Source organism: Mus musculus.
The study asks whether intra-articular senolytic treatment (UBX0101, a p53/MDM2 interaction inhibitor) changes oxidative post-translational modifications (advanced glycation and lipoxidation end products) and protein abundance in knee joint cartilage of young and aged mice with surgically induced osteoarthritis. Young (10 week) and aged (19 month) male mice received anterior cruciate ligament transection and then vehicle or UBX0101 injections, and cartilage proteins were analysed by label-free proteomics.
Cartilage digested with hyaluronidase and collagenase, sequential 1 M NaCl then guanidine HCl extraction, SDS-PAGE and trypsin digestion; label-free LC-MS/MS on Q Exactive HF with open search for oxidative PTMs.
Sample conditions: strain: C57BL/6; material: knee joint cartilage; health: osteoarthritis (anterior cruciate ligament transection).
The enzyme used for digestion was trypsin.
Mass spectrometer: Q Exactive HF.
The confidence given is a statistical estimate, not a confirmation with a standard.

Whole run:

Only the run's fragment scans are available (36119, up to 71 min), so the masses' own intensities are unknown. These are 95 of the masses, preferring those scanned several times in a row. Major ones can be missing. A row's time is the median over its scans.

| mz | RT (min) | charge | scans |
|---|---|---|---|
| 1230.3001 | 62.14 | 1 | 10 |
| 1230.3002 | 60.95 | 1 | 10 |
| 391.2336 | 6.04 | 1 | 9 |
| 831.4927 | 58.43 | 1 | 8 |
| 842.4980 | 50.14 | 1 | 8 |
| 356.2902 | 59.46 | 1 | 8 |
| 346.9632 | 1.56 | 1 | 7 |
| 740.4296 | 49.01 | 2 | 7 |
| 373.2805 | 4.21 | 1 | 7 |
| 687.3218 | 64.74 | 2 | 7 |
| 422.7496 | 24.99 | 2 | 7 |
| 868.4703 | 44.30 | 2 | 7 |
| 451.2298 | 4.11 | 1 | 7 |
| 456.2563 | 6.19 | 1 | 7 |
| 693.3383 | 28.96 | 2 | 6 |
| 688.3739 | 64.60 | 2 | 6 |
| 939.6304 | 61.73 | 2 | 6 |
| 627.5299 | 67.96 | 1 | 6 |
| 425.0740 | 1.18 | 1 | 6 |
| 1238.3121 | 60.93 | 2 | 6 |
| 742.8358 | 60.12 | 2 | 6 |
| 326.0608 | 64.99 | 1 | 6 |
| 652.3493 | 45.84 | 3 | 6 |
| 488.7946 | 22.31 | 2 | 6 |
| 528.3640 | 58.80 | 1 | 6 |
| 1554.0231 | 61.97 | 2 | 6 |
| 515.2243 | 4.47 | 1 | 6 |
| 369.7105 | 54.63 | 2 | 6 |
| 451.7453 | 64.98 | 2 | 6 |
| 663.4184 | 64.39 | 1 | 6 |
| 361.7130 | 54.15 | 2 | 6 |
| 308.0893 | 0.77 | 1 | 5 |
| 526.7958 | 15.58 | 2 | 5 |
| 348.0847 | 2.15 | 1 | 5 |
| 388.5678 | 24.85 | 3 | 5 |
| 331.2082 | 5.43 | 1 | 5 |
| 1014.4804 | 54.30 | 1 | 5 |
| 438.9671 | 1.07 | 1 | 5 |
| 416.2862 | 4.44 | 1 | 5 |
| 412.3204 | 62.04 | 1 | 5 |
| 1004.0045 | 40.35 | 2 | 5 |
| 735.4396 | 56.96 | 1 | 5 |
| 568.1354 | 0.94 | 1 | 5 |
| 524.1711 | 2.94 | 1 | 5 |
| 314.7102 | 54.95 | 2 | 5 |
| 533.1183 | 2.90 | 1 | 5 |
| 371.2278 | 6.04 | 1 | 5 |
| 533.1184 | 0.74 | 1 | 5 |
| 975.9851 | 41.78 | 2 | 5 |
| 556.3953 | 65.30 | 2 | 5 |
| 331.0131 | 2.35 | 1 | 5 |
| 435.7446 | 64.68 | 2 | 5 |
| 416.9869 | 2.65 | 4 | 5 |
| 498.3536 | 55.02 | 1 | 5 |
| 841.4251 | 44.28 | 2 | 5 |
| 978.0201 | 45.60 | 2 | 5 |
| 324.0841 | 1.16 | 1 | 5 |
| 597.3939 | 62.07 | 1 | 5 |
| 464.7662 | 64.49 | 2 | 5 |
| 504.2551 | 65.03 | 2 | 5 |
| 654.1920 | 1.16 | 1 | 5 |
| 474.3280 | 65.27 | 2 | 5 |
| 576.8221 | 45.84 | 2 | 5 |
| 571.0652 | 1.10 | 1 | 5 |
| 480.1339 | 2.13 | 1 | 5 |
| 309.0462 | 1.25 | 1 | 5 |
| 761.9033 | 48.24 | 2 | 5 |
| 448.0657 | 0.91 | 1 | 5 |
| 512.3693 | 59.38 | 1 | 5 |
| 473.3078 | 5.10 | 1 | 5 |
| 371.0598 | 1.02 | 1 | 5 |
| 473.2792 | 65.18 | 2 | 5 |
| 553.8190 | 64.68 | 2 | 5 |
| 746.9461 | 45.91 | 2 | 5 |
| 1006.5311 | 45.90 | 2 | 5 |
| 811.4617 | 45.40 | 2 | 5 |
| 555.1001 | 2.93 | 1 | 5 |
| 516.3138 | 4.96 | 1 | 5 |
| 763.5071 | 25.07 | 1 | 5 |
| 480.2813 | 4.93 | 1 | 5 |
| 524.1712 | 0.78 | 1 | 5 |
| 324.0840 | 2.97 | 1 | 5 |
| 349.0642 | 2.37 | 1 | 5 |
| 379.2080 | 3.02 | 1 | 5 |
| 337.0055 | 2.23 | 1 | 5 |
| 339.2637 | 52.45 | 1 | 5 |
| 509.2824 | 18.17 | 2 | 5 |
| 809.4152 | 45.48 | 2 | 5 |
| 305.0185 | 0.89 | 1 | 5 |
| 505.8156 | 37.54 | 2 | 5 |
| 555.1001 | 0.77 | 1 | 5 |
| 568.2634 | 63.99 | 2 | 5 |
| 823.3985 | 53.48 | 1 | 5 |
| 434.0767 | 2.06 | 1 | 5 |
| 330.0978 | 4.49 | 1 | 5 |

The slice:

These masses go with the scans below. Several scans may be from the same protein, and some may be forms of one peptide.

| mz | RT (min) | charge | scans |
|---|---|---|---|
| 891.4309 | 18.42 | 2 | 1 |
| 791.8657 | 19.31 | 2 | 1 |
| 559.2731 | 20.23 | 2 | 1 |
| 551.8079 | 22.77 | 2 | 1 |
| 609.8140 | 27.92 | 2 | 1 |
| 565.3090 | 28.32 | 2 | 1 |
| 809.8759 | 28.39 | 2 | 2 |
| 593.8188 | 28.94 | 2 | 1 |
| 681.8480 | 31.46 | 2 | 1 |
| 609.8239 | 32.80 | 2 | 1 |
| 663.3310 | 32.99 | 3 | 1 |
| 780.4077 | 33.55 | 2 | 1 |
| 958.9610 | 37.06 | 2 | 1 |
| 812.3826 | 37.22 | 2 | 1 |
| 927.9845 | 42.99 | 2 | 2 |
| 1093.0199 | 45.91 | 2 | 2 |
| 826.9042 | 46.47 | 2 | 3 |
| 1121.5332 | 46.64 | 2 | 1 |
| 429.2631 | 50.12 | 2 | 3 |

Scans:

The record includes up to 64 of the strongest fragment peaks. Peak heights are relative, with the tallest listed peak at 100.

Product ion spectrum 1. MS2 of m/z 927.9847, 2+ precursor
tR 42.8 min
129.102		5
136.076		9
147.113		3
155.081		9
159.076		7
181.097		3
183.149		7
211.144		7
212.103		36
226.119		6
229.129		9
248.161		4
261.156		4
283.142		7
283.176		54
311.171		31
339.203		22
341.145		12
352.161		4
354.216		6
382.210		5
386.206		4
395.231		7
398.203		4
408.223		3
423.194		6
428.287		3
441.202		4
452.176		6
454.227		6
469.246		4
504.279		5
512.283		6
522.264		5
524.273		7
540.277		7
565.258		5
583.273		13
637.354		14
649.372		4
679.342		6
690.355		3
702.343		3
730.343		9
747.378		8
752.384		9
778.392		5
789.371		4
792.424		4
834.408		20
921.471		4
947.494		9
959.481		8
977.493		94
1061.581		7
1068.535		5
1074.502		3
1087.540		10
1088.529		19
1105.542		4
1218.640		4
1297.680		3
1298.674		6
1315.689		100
Fragment annotation:
147.113	y1
248.161	y2
395.231	y3
524.273	y4
637.354	y5
752.384	y6
977.493	y8
1105.542	y9
1218.640	y10
1315.689	y11
159.076	b2
540.277	b7
129.102	y1-H2O
959.481	y8-H2O
1087.540	y9-H2O
1088.529	y9-NH3
1297.680	y11-H2O
1298.674	y11-NH3
212.103	b3-H2O
423.194	b6-H2O
522.264	b7-H2O
512.283	a7
155.081	internal PG
183.149	internal PL-CO
211.144	internal PL
226.119	internal QP
283.142	internal APGG
311.171	internal PGGV
339.203	internal PLQ
341.145	internal PQD
408.223	internal PGGVP
454.227	internal PQDL
583.273	internal PQDLE
679.342	internal PLQPQD
730.343	internal PQDLEF
Proposed peptide: SAAPGGVPLQPQDLEFTK
P(correct): 99%
Runners-up: none found

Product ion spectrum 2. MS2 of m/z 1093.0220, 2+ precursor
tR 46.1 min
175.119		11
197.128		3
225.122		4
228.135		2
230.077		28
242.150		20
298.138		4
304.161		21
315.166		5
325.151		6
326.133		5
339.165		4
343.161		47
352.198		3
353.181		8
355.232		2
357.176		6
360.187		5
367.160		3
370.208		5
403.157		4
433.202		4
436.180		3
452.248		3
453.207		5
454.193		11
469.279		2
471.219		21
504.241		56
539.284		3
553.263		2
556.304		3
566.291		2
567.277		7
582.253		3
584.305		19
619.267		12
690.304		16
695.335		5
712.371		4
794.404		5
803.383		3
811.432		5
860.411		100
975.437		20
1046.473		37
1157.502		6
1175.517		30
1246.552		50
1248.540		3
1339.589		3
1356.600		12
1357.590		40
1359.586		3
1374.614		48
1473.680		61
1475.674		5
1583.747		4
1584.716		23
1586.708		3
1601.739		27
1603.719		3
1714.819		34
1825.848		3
Fragment annotation:
175.119	y1
304.161	y2
433.202	y3
504.241	y4
619.267	y5
690.304	y6
803.383	y7
860.411	y8
975.437	y9
1046.473	y10
1175.517	y11
1246.552	y12
1374.614	y13
1473.680	y14
1601.739	y15
1714.819	y16
230.077	b2
343.161	b3
471.219	b4
584.305	b5
811.432	b7
1157.502	y11-H2O
1356.600	y13-H2O
1357.590	y13-NH3
1584.716	y15-NH3
1825.848	y17-NH3
325.151	b3-H2O
326.133	b3-NH3
453.207	b4-H2O
454.193	b4-NH3
566.291	b5-H2O
567.277	b5-NH3
695.335	b6-NH3
794.404	b7-NH3
315.166	a3
228.135	internal QV
242.150	internal LQ
355.232	internal LQL
357.176	internal DLQ
370.208	internal QLQ
469.279	internal QLQV
Proposed peptide: NDLQLQVQAEADGLADAEER
P(correct): 99%
Runners-up: none found

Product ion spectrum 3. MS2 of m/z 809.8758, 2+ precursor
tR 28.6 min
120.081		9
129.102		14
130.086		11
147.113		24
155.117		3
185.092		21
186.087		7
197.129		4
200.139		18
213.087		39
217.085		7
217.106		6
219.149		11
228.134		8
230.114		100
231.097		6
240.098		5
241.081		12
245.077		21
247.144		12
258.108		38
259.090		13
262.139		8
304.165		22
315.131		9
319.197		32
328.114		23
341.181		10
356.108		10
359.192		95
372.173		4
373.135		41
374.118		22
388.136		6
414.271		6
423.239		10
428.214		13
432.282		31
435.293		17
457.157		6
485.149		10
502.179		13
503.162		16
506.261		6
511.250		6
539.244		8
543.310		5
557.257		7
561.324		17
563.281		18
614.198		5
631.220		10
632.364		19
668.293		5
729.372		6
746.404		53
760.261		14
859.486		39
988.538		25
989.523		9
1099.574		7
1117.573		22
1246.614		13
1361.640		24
Fragment annotation:
147.113	y1
319.197	y3
432.282	y4
561.324	y5
632.364	y6
746.404	y7
859.486	y8
988.538	y9
1117.573	y10
1246.614	y11
1361.640	y12
258.108	b2
373.135	b3
502.179	b4
631.220	b5
760.261	b6
129.102	y1-H2O
130.086	y1-NH3
200.139	y2-H2O
414.271	y4-H2O
543.310	y5-H2O
729.372	y7-NH3
240.098	b2-H2O
230.114	a2
186.087	internal NA
228.134	internal IN
231.097	internal EE-CO
241.081	internal EE-H2O
245.077	internal ED
259.090	internal EE
315.131	internal NAE
356.108	internal EDE-H2O
374.118	internal EDE
388.136	internal EEE
428.214	internal EINA
503.162	internal EDEE
Proposed peptide: [+57.0215]-AEDEEEINAELTAK
P(correct): 55%
Runners-up: AE[+57.0215]DEEEINAELTAK (confidence 10%)
The peaks do not settle the modification site.

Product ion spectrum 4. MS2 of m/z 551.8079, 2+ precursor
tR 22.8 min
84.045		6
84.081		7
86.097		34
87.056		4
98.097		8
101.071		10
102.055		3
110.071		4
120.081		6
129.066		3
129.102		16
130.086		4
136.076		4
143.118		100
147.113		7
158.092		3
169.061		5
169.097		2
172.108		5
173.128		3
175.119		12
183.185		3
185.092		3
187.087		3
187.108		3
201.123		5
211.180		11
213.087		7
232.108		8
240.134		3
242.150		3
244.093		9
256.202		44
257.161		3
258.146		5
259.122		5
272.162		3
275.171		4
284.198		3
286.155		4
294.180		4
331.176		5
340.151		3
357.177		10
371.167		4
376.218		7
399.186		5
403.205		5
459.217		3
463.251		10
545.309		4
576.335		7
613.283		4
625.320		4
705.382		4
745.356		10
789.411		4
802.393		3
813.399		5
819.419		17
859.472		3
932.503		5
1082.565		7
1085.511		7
Fragment annotation:
147.113	y1
275.171	y2
376.218	y3
463.251	y4
576.335	y5
705.382	y6
819.419	y7
932.503	y8
284.198	b2
129.102	y1-H2O
130.086	y1-NH3
257.161	y2-H2O
258.146	y2-NH3
802.393	y7-NH3
143.118	a1
256.202	a2
173.128	internal LS-CO
201.123	internal LS
244.093	internal NE
357.177	internal INE
84.045	imm(E-H2O)
84.081	imm(K-NH3)
86.097	imm(L/I)
87.056	imm(N)
101.071	imm(Q)
102.055	imm(E)
Proposed peptide: [+57.0215]-LINELSTQK
P(correct): 90%
Runners-up: none found

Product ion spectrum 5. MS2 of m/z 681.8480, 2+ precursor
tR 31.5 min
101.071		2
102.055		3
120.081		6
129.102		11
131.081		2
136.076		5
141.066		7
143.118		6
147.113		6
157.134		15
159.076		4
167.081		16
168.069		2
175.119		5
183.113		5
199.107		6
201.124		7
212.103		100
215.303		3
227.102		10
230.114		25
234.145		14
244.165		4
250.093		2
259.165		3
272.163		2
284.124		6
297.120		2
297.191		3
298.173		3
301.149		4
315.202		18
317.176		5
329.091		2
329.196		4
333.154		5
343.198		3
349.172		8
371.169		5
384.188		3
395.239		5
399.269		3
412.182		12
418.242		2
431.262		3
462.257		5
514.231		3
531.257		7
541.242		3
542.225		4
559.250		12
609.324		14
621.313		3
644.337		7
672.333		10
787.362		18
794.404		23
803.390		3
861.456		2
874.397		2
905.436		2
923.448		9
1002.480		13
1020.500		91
Fragment annotation:
147.113	y1
234.145	y2
349.172	y3
462.257	y4
609.324	y5
794.404	y7
923.448	y8
1020.500	y9
159.076	b2
230.114	b3
343.198	b4
129.102	y1-H2O
905.436	y8-H2O
1002.480	y9-H2O
141.066	b2-H2O
212.103	b3-H2O
131.081	a2
315.202	a4
199.107	internal PE-CO
227.102	internal PE
272.163	internal SAI
284.124	internal PEG
333.154	internal GQF
412.182	internal PEGQ
559.250	internal PEGQF
672.333	internal PEGQFI
101.071	imm(Q)
102.055	imm(E)
120.081	imm(F)
Proposed peptide: ASAIPEGQFIDSK
P(correct): 99%
Runners-up: none found

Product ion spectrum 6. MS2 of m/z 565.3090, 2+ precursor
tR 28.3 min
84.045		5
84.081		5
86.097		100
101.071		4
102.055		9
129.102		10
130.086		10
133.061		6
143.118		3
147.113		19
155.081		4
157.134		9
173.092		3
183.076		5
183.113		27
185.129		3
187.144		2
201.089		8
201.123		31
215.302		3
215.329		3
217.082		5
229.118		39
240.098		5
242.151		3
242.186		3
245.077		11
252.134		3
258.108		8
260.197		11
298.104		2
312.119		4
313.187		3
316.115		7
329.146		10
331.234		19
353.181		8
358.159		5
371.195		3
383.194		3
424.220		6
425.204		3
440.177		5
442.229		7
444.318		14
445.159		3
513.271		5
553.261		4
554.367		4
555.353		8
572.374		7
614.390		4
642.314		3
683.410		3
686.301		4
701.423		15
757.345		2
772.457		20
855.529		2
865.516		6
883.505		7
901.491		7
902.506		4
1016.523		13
Fragment annotation:
147.113	y1
260.197	y2
331.234	y3
444.318	y4
572.374	y5
701.423	y6
772.457	y7
901.491	y8
1016.523	y9
229.118	b2
358.159	b3
686.301	b6
129.102	y1-H2O
130.086	y1-NH3
242.186	y2-H2O
555.353	y5-NH3
683.410	y6-H2O
201.123	a2
157.134	internal LA-CO
173.092	internal EA-CO
183.076	internal EA-H2O
185.129	internal LA
201.089	internal EA
217.082	internal DE-CO
240.098	internal EQ-H2O
242.151	internal QL
245.077	internal DE
258.108	internal EQ
298.104	internal DEA-H2O
313.187	internal QLA
316.115	internal DEA
329.146	internal AEQ
353.181	internal EQL-H2O
371.195	internal EQL
442.229	internal AEQL
445.159	internal DEAE
84.045	imm(E-H2O)
84.081	imm(K-NH3)
86.097	imm(L/I)
101.071	imm(Q)
102.055	imm(E)
Proposed peptide: LDEAEQLALK
P(correct): 50%
Runners-up: LDEAEQIALK (confidence 50%)
I/L variants: identical fragment masses.

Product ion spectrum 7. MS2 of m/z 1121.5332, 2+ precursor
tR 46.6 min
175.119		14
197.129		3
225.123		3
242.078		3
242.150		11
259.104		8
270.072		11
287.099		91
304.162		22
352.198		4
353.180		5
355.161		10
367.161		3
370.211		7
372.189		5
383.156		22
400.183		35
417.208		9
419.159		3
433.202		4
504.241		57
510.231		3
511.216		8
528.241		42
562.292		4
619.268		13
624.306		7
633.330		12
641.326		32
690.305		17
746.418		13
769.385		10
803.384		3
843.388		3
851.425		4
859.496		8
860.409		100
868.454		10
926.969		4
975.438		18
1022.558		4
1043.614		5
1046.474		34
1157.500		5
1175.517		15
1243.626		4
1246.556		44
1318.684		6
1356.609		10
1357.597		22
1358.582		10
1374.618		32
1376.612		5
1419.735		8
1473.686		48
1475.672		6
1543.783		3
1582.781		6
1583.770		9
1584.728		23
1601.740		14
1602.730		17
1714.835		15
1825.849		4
Fragment annotation:
175.119	y1
304.162	y2
433.202	y3
504.241	y4
619.268	y5
690.305	y6
803.384	y7
860.409	y8
975.438	y9
1046.474	y10
1175.517	y11
1246.556	y12
1374.618	y13
1473.686	y14
1601.740	y15
1714.835	y16
287.099	b2
400.183	b3
528.241	b4
641.326	b5
769.385	b6
868.454	b7
843.388	y8-NH3
1157.500	y11-H2O
1356.609	y13-H2O
1357.597	y13-NH3
1584.728	y15-NH3
1825.849	y17-NH3
270.072	b2-NH3
383.156	b3-NH3
510.231	b4-H2O
511.216	b4-NH3
851.425	b7-NH3
259.104	a2
372.189	a3
242.150	internal LQ
370.211	internal QLQ
1602.730	y15 iso1
Proposed peptide: [+57.0215]-NDLQLQVQAEADGLADAEER
P(correct): 45%
Runners-up: ND[+57.0215]LQLQVQAEADGLADAEER (confidence 15%)
The peaks do not settle the modification site.

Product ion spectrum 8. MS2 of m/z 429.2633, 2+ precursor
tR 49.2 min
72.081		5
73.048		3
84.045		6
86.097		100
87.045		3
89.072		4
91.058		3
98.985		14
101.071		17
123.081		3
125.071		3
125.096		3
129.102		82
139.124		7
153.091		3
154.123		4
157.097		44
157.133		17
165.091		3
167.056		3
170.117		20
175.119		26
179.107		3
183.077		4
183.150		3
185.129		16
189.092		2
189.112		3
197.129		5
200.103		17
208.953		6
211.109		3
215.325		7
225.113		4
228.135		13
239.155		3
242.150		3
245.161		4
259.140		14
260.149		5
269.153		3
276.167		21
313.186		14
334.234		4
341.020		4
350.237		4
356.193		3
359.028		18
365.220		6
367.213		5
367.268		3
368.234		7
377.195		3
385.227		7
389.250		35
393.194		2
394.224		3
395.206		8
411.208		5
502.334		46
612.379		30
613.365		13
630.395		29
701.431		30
Fragment annotation:
175.119	y1
276.167	y2
389.250	y3
502.334	y4
630.395	y5
701.431	y6
157.097	b1
228.135	b2
356.193	b3
259.140	y2-NH3
612.379	y5-H2O
613.365	y5-NH3
129.102	a1
200.103	internal AQ
242.150	internal QL
313.186	internal AQL
84.045	imm(Q-NH3)
86.097	imm(L/I)
101.071	imm(Q)
Proposed peptide: [+43.0058]-LAQLITR
P(correct): 45%
Runners-up: [+43.0058]-LAQIITR (confidence 45%)
I/L variants: identical fragment masses.

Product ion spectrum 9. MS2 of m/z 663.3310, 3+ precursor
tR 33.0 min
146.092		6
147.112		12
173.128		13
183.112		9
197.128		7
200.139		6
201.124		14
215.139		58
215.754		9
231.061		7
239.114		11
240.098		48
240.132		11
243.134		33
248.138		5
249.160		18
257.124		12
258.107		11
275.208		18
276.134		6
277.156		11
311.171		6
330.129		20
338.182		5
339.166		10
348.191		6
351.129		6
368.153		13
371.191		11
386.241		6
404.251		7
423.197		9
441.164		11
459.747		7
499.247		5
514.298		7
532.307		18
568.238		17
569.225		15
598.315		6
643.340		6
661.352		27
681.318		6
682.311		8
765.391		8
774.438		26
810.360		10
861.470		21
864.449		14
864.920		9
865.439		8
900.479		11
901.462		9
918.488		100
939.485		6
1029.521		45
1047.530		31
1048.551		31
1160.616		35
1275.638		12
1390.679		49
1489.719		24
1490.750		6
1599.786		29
Fragment annotation:
147.112	y1
275.208	y2
404.251	y3
532.307	y4
661.352	y5
774.438	y6
861.470	y7
918.488	y8
459.747	y8^2
1047.530	y9
1160.616	y10
1275.638	y11
1390.679	y12
1489.719	y13
243.134	b2
371.191	b3
499.247	b4
598.315	b5
386.241	y3-H2O
514.298	y4-H2O
643.340	y5-H2O
900.479	y8-H2O
901.462	y8-NH3
1029.521	y9-H2O
1599.786	y14-H2O
864.920	y15-NH3^2
810.360	b7-H2O
215.139	a2
173.128	internal SL-CO
183.112	internal SL-H2O
201.124	internal SL
231.061	internal DD
240.098	internal EQ-H2O
257.124	internal QQ
258.107	internal EQ
330.129	internal VDD
Proposed peptide: LEQQVDDLEGSLEQEKK
P(correct): 99%
Runners-up: none found

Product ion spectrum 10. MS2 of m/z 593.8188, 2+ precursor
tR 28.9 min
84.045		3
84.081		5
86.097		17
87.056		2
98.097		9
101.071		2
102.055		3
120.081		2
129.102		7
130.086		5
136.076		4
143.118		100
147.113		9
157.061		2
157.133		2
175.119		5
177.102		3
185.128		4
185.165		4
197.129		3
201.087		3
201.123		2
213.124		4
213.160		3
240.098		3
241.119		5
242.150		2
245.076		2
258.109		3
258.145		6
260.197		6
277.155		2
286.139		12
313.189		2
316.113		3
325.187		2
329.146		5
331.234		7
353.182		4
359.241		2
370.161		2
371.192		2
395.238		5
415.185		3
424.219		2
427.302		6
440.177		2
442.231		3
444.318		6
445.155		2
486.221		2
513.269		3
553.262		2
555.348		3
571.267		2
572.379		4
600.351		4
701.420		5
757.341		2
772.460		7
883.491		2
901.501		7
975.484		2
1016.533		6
Fragment annotation:
147.113	y1
260.197	y2
331.234	y3
444.318	y4
572.379	y5
701.420	y6
772.460	y7
901.501	y8
1016.533	y9
286.139	b2
415.185	b3
486.221	b4
129.102	y1-H2O
130.086	y1-NH3
555.348	y5-NH3
883.491	y8-H2O
143.118	a1
258.145	a2
157.133	internal LA-CO
185.128	internal LA
201.087	internal EA
240.098	internal EQ-H2O
242.150	internal QL
245.076	internal DE
258.109	internal EQ
313.189	internal QLA
316.113	internal DEA
329.146	internal AEQ
353.182	internal EQL-H2O
371.192	internal EQL
442.231	internal AEQL
445.155	internal DEAE
84.045	imm(E-H2O)
84.081	imm(K-NH3)
86.097	imm(L/I)
101.071	imm(Q)
102.055	imm(E)
Proposed peptide: [+57.0215]-LDEAEQLALK
P(correct): 45%
Runners-up: [+57.0215]-LDEAEQIALK (confidence 45%)
I/L variants: identical fragment masses.

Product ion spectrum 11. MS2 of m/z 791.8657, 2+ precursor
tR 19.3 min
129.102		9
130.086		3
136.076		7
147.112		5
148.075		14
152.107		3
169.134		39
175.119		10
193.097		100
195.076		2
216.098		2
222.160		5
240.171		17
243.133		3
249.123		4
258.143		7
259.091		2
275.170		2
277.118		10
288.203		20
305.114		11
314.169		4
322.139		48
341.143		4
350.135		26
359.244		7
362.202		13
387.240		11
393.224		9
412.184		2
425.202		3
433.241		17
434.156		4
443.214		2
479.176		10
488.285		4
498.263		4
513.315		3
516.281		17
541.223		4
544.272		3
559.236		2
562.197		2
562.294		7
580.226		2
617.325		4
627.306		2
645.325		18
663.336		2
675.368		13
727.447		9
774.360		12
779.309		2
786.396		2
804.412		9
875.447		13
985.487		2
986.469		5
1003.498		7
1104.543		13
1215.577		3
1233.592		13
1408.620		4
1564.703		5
Fragment annotation:
147.112	y1
275.170	y2
362.202	y3
433.241	y4
562.294	y5
675.368	y6
804.412	y7
875.447	y8
1003.498	y9
1104.543	y10
1233.592	y11
350.135	b2
479.176	b3
580.226	b4
779.309	b6
129.102	y1-H2O
130.086	y1-NH3
258.143	y2-NH3
544.272	y5-H2O
786.396	y7-H2O
985.487	y9-H2O
986.469	y9-NH3
1215.577	y11-H2O
193.097	a1
322.139	a2
216.098	internal SQ
243.133	internal EL
259.091	internal EE
314.169	internal AEL
443.214	internal AELE
136.076	imm(Y)
Proposed peptide: [+57.0215]-YEETQAELEASQK
P(correct): 65%
Runners-up: YE[+57.0215]ETQAELEASQK (confidence 5%)
The peaks do not settle the modification site.

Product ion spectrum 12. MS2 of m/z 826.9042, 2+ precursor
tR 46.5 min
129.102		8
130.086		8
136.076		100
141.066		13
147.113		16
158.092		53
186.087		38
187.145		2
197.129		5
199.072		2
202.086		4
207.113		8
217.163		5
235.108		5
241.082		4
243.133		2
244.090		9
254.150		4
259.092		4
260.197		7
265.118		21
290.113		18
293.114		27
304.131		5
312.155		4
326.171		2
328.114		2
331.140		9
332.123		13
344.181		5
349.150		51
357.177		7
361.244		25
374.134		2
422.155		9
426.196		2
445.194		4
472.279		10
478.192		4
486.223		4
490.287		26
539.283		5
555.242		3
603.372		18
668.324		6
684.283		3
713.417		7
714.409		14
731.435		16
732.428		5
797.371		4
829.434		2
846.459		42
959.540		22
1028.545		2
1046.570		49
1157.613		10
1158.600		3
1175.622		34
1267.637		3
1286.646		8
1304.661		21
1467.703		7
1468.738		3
Fragment annotation:
147.113	y1
260.197	y2
361.244	y3
490.287	y4
603.372	y5
731.435	y6
846.459	y7
959.540	y8
1046.570	y9
1175.622	y10
1304.661	y11
186.087	b2
349.150	b3
478.192	b4
129.102	y1-H2O
130.086	y1-NH3
472.279	y4-H2O
713.417	y6-H2O
714.409	y6-NH3
829.434	y7-NH3
1157.613	y10-H2O
1158.600	y10-NH3
1286.646	y11-H2O
331.140	b3-H2O
332.123	b3-NH3
158.092	a2
207.113	internal AY-CO
235.108	internal AY
241.082	internal EE-H2O
243.133	internal LE
259.092	internal EE
265.118	internal YE-CO
293.114	internal YE
326.171	internal LET-H2O
344.181	internal LET
357.177	internal LDQ
422.155	internal YEE
445.194	internal ESLD
486.223	internal DQLE
136.076	imm(Y)
Proposed peptide: NAYEESLDQLETLK
P(correct): 99%
Runners-up: none found

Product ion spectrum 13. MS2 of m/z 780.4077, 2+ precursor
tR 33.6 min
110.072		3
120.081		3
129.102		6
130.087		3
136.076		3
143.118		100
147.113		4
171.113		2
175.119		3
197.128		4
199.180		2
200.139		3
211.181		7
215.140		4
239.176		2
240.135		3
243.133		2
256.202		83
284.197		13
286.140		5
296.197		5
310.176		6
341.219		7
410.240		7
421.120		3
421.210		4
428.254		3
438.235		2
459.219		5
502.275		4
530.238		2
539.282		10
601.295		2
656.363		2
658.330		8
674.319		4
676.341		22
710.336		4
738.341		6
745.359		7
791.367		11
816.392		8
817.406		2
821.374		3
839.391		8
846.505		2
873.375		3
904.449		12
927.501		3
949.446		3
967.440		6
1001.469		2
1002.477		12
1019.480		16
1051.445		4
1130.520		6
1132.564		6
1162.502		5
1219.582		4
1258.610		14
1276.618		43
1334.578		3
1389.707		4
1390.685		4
Fragment annotation:
147.113	y1
310.176	y2
438.235	y3
539.282	y4
676.341	y5
791.367	y6
904.449	y7
1019.480	y8
1132.564	y9
1276.618	y11
1389.707	y12
171.113	b1
284.197	b2
341.219	b3
428.254	b4
656.363	b6
129.102	y1-H2O
130.087	y1-NH3
421.210	y3-NH3
658.330	y5-H2O
1001.469	y8-H2O
601.295	y10-H2O^2
1258.610	y11-H2O
410.240	b4-H2O
143.118	a1
256.202	a2
530.238	internal HTQY
110.072	imm(H)
136.076	imm(Y)
Proposed peptide: [+57.0215]-LLGSIDIDHTQYK
P(correct): 85%
Runners-up: none found

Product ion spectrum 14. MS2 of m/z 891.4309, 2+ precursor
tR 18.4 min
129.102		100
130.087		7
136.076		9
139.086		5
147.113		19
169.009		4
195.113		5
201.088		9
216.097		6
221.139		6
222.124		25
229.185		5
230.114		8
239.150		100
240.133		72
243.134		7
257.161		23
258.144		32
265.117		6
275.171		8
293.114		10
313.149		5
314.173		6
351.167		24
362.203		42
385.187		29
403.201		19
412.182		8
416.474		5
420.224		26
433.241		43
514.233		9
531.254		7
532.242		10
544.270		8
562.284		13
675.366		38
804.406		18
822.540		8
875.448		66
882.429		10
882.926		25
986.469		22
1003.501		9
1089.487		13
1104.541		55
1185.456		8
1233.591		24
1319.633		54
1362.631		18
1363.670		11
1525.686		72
Fragment annotation:
147.113	y1
275.171	y2
362.203	y3
433.241	y4
562.284	y5
675.366	y6
804.406	y7
875.448	y8
1003.501	y9
1104.541	y10
1233.591	y11
1362.631	y12
1525.686	y13
257.161	b2
420.224	b3
129.102	y1-H2O
130.087	y1-NH3
258.144	y2-NH3
544.270	y5-H2O
986.469	y9-NH3
239.150	b2-H2O
240.133	b2-NH3
403.201	b3-NH3
531.254	b4-H2O
532.242	b4-NH3
1089.487	b9-H2O
882.429	p-H2O^2
882.926	p-NH3^2
201.088	internal AE
216.097	internal SQ
230.114	internal TQ
243.134	internal EL
265.117	internal YE-CO
293.114	internal YE
314.173	internal AEL
136.076	imm(Y)
Proposed peptide: QKYEETQAELEASQK
P(correct): 99%
Runners-up: none found

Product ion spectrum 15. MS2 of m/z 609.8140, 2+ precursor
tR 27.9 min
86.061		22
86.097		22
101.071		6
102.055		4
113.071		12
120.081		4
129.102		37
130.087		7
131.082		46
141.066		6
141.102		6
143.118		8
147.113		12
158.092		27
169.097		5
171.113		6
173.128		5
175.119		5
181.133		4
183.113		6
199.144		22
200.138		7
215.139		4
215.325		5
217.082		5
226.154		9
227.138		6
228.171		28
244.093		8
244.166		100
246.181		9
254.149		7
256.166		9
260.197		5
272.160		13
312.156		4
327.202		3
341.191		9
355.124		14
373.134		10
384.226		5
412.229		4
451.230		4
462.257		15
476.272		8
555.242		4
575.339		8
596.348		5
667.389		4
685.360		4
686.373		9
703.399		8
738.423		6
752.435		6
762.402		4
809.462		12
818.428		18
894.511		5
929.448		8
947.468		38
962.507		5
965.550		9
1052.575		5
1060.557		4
Fragment annotation:
147.113	y1
246.181	y2
462.257	y4
575.339	y5
703.399	y6
818.428	y7
947.468	y8
1060.557	y9
272.160	b2
129.102	y1-H2O
130.087	y1-NH3
228.171	y2-H2O
686.373	y6-NH3
254.149	b2-H2O
131.082	a1
244.166	a2
217.082	internal SE
244.093	internal DQ
355.124	internal EDQ-H2O
373.134	internal EDQ
86.097	imm(L/I)
101.071	imm(Q)
102.055	imm(E)
Proposed peptide: [+57.0215]-TLEDQLSEVK
P(correct): 75%
Runners-up: none found

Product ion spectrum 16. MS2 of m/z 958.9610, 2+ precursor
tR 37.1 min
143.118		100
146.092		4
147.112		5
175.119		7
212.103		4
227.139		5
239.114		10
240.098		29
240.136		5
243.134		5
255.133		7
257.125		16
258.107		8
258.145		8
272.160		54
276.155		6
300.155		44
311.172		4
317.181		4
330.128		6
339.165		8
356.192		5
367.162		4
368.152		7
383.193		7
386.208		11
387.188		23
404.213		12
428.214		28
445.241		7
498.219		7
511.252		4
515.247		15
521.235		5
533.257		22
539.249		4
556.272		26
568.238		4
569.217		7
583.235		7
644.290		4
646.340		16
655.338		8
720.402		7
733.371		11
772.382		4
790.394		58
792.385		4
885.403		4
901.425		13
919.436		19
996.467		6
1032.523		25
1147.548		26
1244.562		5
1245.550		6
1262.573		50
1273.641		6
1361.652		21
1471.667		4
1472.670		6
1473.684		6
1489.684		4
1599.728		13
Fragment annotation:
147.112	y1
276.155	y2
404.213	y3
533.257	y4
646.340	y5
733.371	y6
790.394	y7
919.436	y8
1032.523	y9
1147.548	y10
1262.573	y11
1361.652	y12
300.155	b2
428.214	b3
556.272	b4
655.338	b5
258.145	y2-H2O
387.188	y3-NH3
515.247	y4-H2O
772.382	y7-H2O
901.425	y8-H2O
1244.562	y11-H2O
1245.550	y11-NH3
1472.670	y13-NH3
539.249	b4-NH3
143.118	a1
272.160	a2
240.098	internal EQ-H2O
243.134	internal LE
257.125	internal QQ
258.107	internal EQ
330.128	internal VDD
356.192	internal QQV
1473.684	y13-NH3 iso1
Proposed peptide: [+57.0215]-LEQQVDDLEGSLEQEK
P(correct): 65%
Runners-up: LE[+57.0215]QQVDDLEGSLEQEK (confidence 5%)
The peaks do not settle the modification site.

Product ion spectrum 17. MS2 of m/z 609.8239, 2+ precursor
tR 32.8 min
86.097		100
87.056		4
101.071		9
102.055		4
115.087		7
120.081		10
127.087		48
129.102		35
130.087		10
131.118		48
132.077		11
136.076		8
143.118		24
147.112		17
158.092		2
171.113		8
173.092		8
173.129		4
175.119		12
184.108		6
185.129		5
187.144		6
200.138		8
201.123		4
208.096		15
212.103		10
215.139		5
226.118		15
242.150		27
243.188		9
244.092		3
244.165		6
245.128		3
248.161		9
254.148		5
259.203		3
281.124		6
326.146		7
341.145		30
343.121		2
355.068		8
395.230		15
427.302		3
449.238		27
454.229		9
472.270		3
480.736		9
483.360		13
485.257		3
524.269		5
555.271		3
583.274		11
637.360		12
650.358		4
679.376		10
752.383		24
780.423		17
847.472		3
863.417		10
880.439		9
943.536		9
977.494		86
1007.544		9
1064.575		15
Relative to scan 1, this peptide measures about 636.32 Da lighter. Recurring here: that scan's y1, y2, y3, y4, y5, y6 and y8.
Fragment annotation:
147.112	y1
248.161	y2
395.230	y3
524.269	y4
637.360	y5
752.383	y6
880.439	y7
977.494	y8
242.150	b2
129.102	y1-H2O
130.087	y1-NH3
863.417	y7-NH3
480.736	y8-NH3^2
341.145	internal PQD
454.229	internal PQDL
583.274	internal PQDLE
86.097	imm(L/I)
101.071	imm(Q)
102.055	imm(E)
120.081	imm(F)
Proposed peptide: LQPQDLEFTK
P(correct): 99%
Runners-up: none found

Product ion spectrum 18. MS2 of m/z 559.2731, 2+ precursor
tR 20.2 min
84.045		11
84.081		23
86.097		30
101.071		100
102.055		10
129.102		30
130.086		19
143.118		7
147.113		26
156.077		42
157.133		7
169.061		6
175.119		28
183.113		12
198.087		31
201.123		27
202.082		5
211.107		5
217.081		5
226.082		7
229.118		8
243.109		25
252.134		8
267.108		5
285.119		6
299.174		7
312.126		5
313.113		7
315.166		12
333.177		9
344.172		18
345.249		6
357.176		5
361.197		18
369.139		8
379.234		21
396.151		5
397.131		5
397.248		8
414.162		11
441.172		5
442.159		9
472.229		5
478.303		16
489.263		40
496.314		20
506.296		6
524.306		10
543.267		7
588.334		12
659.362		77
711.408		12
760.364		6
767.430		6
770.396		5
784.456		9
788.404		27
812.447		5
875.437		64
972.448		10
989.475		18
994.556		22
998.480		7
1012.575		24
Fragment annotation:
175.119	y1
361.197	y2
659.362	y5
788.404	y6
875.437	y7
989.475	y8
243.109	b2
344.172	y2-NH3
472.229	y3-NH3
543.267	y4-NH3
770.396	y6-H2O
972.448	y8-NH3
226.082	b2-NH3
313.113	b3-NH3
441.172	b4-H2O
442.159	b4-NH3
101.071	a1
201.123	internal EV-CO
202.082	internal NS
211.107	internal EV-H2O
217.081	internal SE
229.118	internal EV
299.174	internal VAQ
84.045	imm(E-H2O)
102.055	imm(E)
Proposed peptide: [+57.0215]-ANSEVAQWR
P(correct): 85%
Runners-up: none found

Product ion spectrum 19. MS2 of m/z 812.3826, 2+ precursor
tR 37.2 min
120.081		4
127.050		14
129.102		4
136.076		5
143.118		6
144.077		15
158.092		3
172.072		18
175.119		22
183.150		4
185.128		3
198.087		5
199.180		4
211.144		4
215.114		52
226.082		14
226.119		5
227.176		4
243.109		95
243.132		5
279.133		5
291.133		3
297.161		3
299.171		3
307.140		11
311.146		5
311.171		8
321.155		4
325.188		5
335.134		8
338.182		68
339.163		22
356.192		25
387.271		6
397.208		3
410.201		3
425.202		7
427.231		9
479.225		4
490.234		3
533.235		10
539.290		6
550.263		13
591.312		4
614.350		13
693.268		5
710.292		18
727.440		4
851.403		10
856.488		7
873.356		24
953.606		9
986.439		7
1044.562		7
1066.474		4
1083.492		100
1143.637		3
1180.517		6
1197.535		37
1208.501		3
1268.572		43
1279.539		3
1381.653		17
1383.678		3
Fragment annotation:
175.119	y1
338.182	y2
550.263	y4
710.292	y5
873.356	y6
986.439	y7
1083.492	y8
1197.535	y9
1268.572	y10
1381.653	y11
172.072	b1
243.109	b2
356.192	b3
427.231	b4
158.092	y1-NH3
321.155	y2-NH3
533.235	y4-NH3
693.268	y5-NH3
1066.474	y8-NH3
1180.517	y9-NH3
226.082	b2-NH3
339.163	b3-NH3
410.201	b4-NH3
144.077	a1
215.114	a2
183.150	internal PL-CO
185.128	internal AL
211.144	internal PL
299.171	internal LAN
325.188	internal NPL
136.076	imm(Y)
Proposed peptide: [+57.0215]-NALANPLYC[+57.0215]PDYR
P(correct): 80%
Runners-up: none found

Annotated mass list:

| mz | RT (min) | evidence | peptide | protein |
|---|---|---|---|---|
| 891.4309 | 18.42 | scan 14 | QKYEETQAELEASQK | Myh4 |
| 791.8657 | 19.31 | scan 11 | [+57.0215]-YEETQAELEASQK (uncertain) | Myh4, if the peptide is right |
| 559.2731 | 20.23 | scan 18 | [+57.0215]-ANSEVAQWR | Myh4 (or a close relative) |
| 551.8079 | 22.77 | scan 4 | [+57.0215]-LINELSTQK | Myh4 |
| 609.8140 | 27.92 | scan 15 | [+57.0215]-TLEDQLSEVK (uncertain) | Myh4, if the peptide is right |
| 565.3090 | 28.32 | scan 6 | LDEAEQLALK (I or L uncertain) | Myh4 (or a close relative) |
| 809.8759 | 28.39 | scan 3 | [+57.0215]-AEDEEEINAELTAK (uncertain) | Myh4 (or a close relative), if the peptide is right |
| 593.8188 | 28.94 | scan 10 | [+57.0215]-LDEAEQLALK (I or L uncertain) | Myh4 (or a close relative) |
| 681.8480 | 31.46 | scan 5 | ASAIPEGQFIDSK | Myh4 (or a close relative) |
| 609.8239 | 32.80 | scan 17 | LQPQDLEFTK | Uqcrc2 |
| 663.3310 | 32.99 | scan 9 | LEQQVDDLEGSLEQEKK | Myh4 (or a close relative) |
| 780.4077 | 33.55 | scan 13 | [+57.0215]-LLGSIDIDHTQYK | Myh4 (or a close relative) |
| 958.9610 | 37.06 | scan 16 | [+57.0215]-LEQQVDDLEGSLEQEK (uncertain) | Myh4 (or a close relative), if the peptide is right |
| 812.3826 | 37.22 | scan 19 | [+57.0215]-NALANPLYC[+57.0215]PDYR (uncertain) | Uqcrc2, if the peptide is right |
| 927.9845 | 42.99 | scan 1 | SAAPGGVPLQPQDLEFTK | Uqcrc2 |
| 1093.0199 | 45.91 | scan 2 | NDLQLQVQAEADGLADAEER | Myh4 |
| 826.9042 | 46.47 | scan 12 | NAYEESLDQLETLK | Myh4 (or a close relative) |
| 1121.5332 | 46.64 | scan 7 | [+57.0215]-NDLQLQVQAEADGLADAEER (only a guess) | Myh4, if the peptide is right |
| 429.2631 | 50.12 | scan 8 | [+43.0058]-LAQLITR (I or L uncertain) | Myh4 (or a close relative) |

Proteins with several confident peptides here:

- Scans 1 and 17: 2 peptides of Cytochrome b-c1 complex subunit 2, mitochondrial (Uqcrc2, Q9DB77). These scans cover residues 25-42 of its 453 residues. Scan 19 may belong here too.
- Scans 2, 4, 5, 6, 8, 9, 10, 12, 13, 14 and 18: 10 peptides of Myosin-4 (Myh4, Q5SX39). These scans cover residues 731-743, 749-761, 785-791, 889-908, 1031-1047, 1273-1281, 1368-1376, 1462-1476, 1490-1503 and 1801-1810 of its 1939 residues. 7 of the peptides could also come from a close relative. Scans 3, 7, 11, 15 and 16 may belong here too.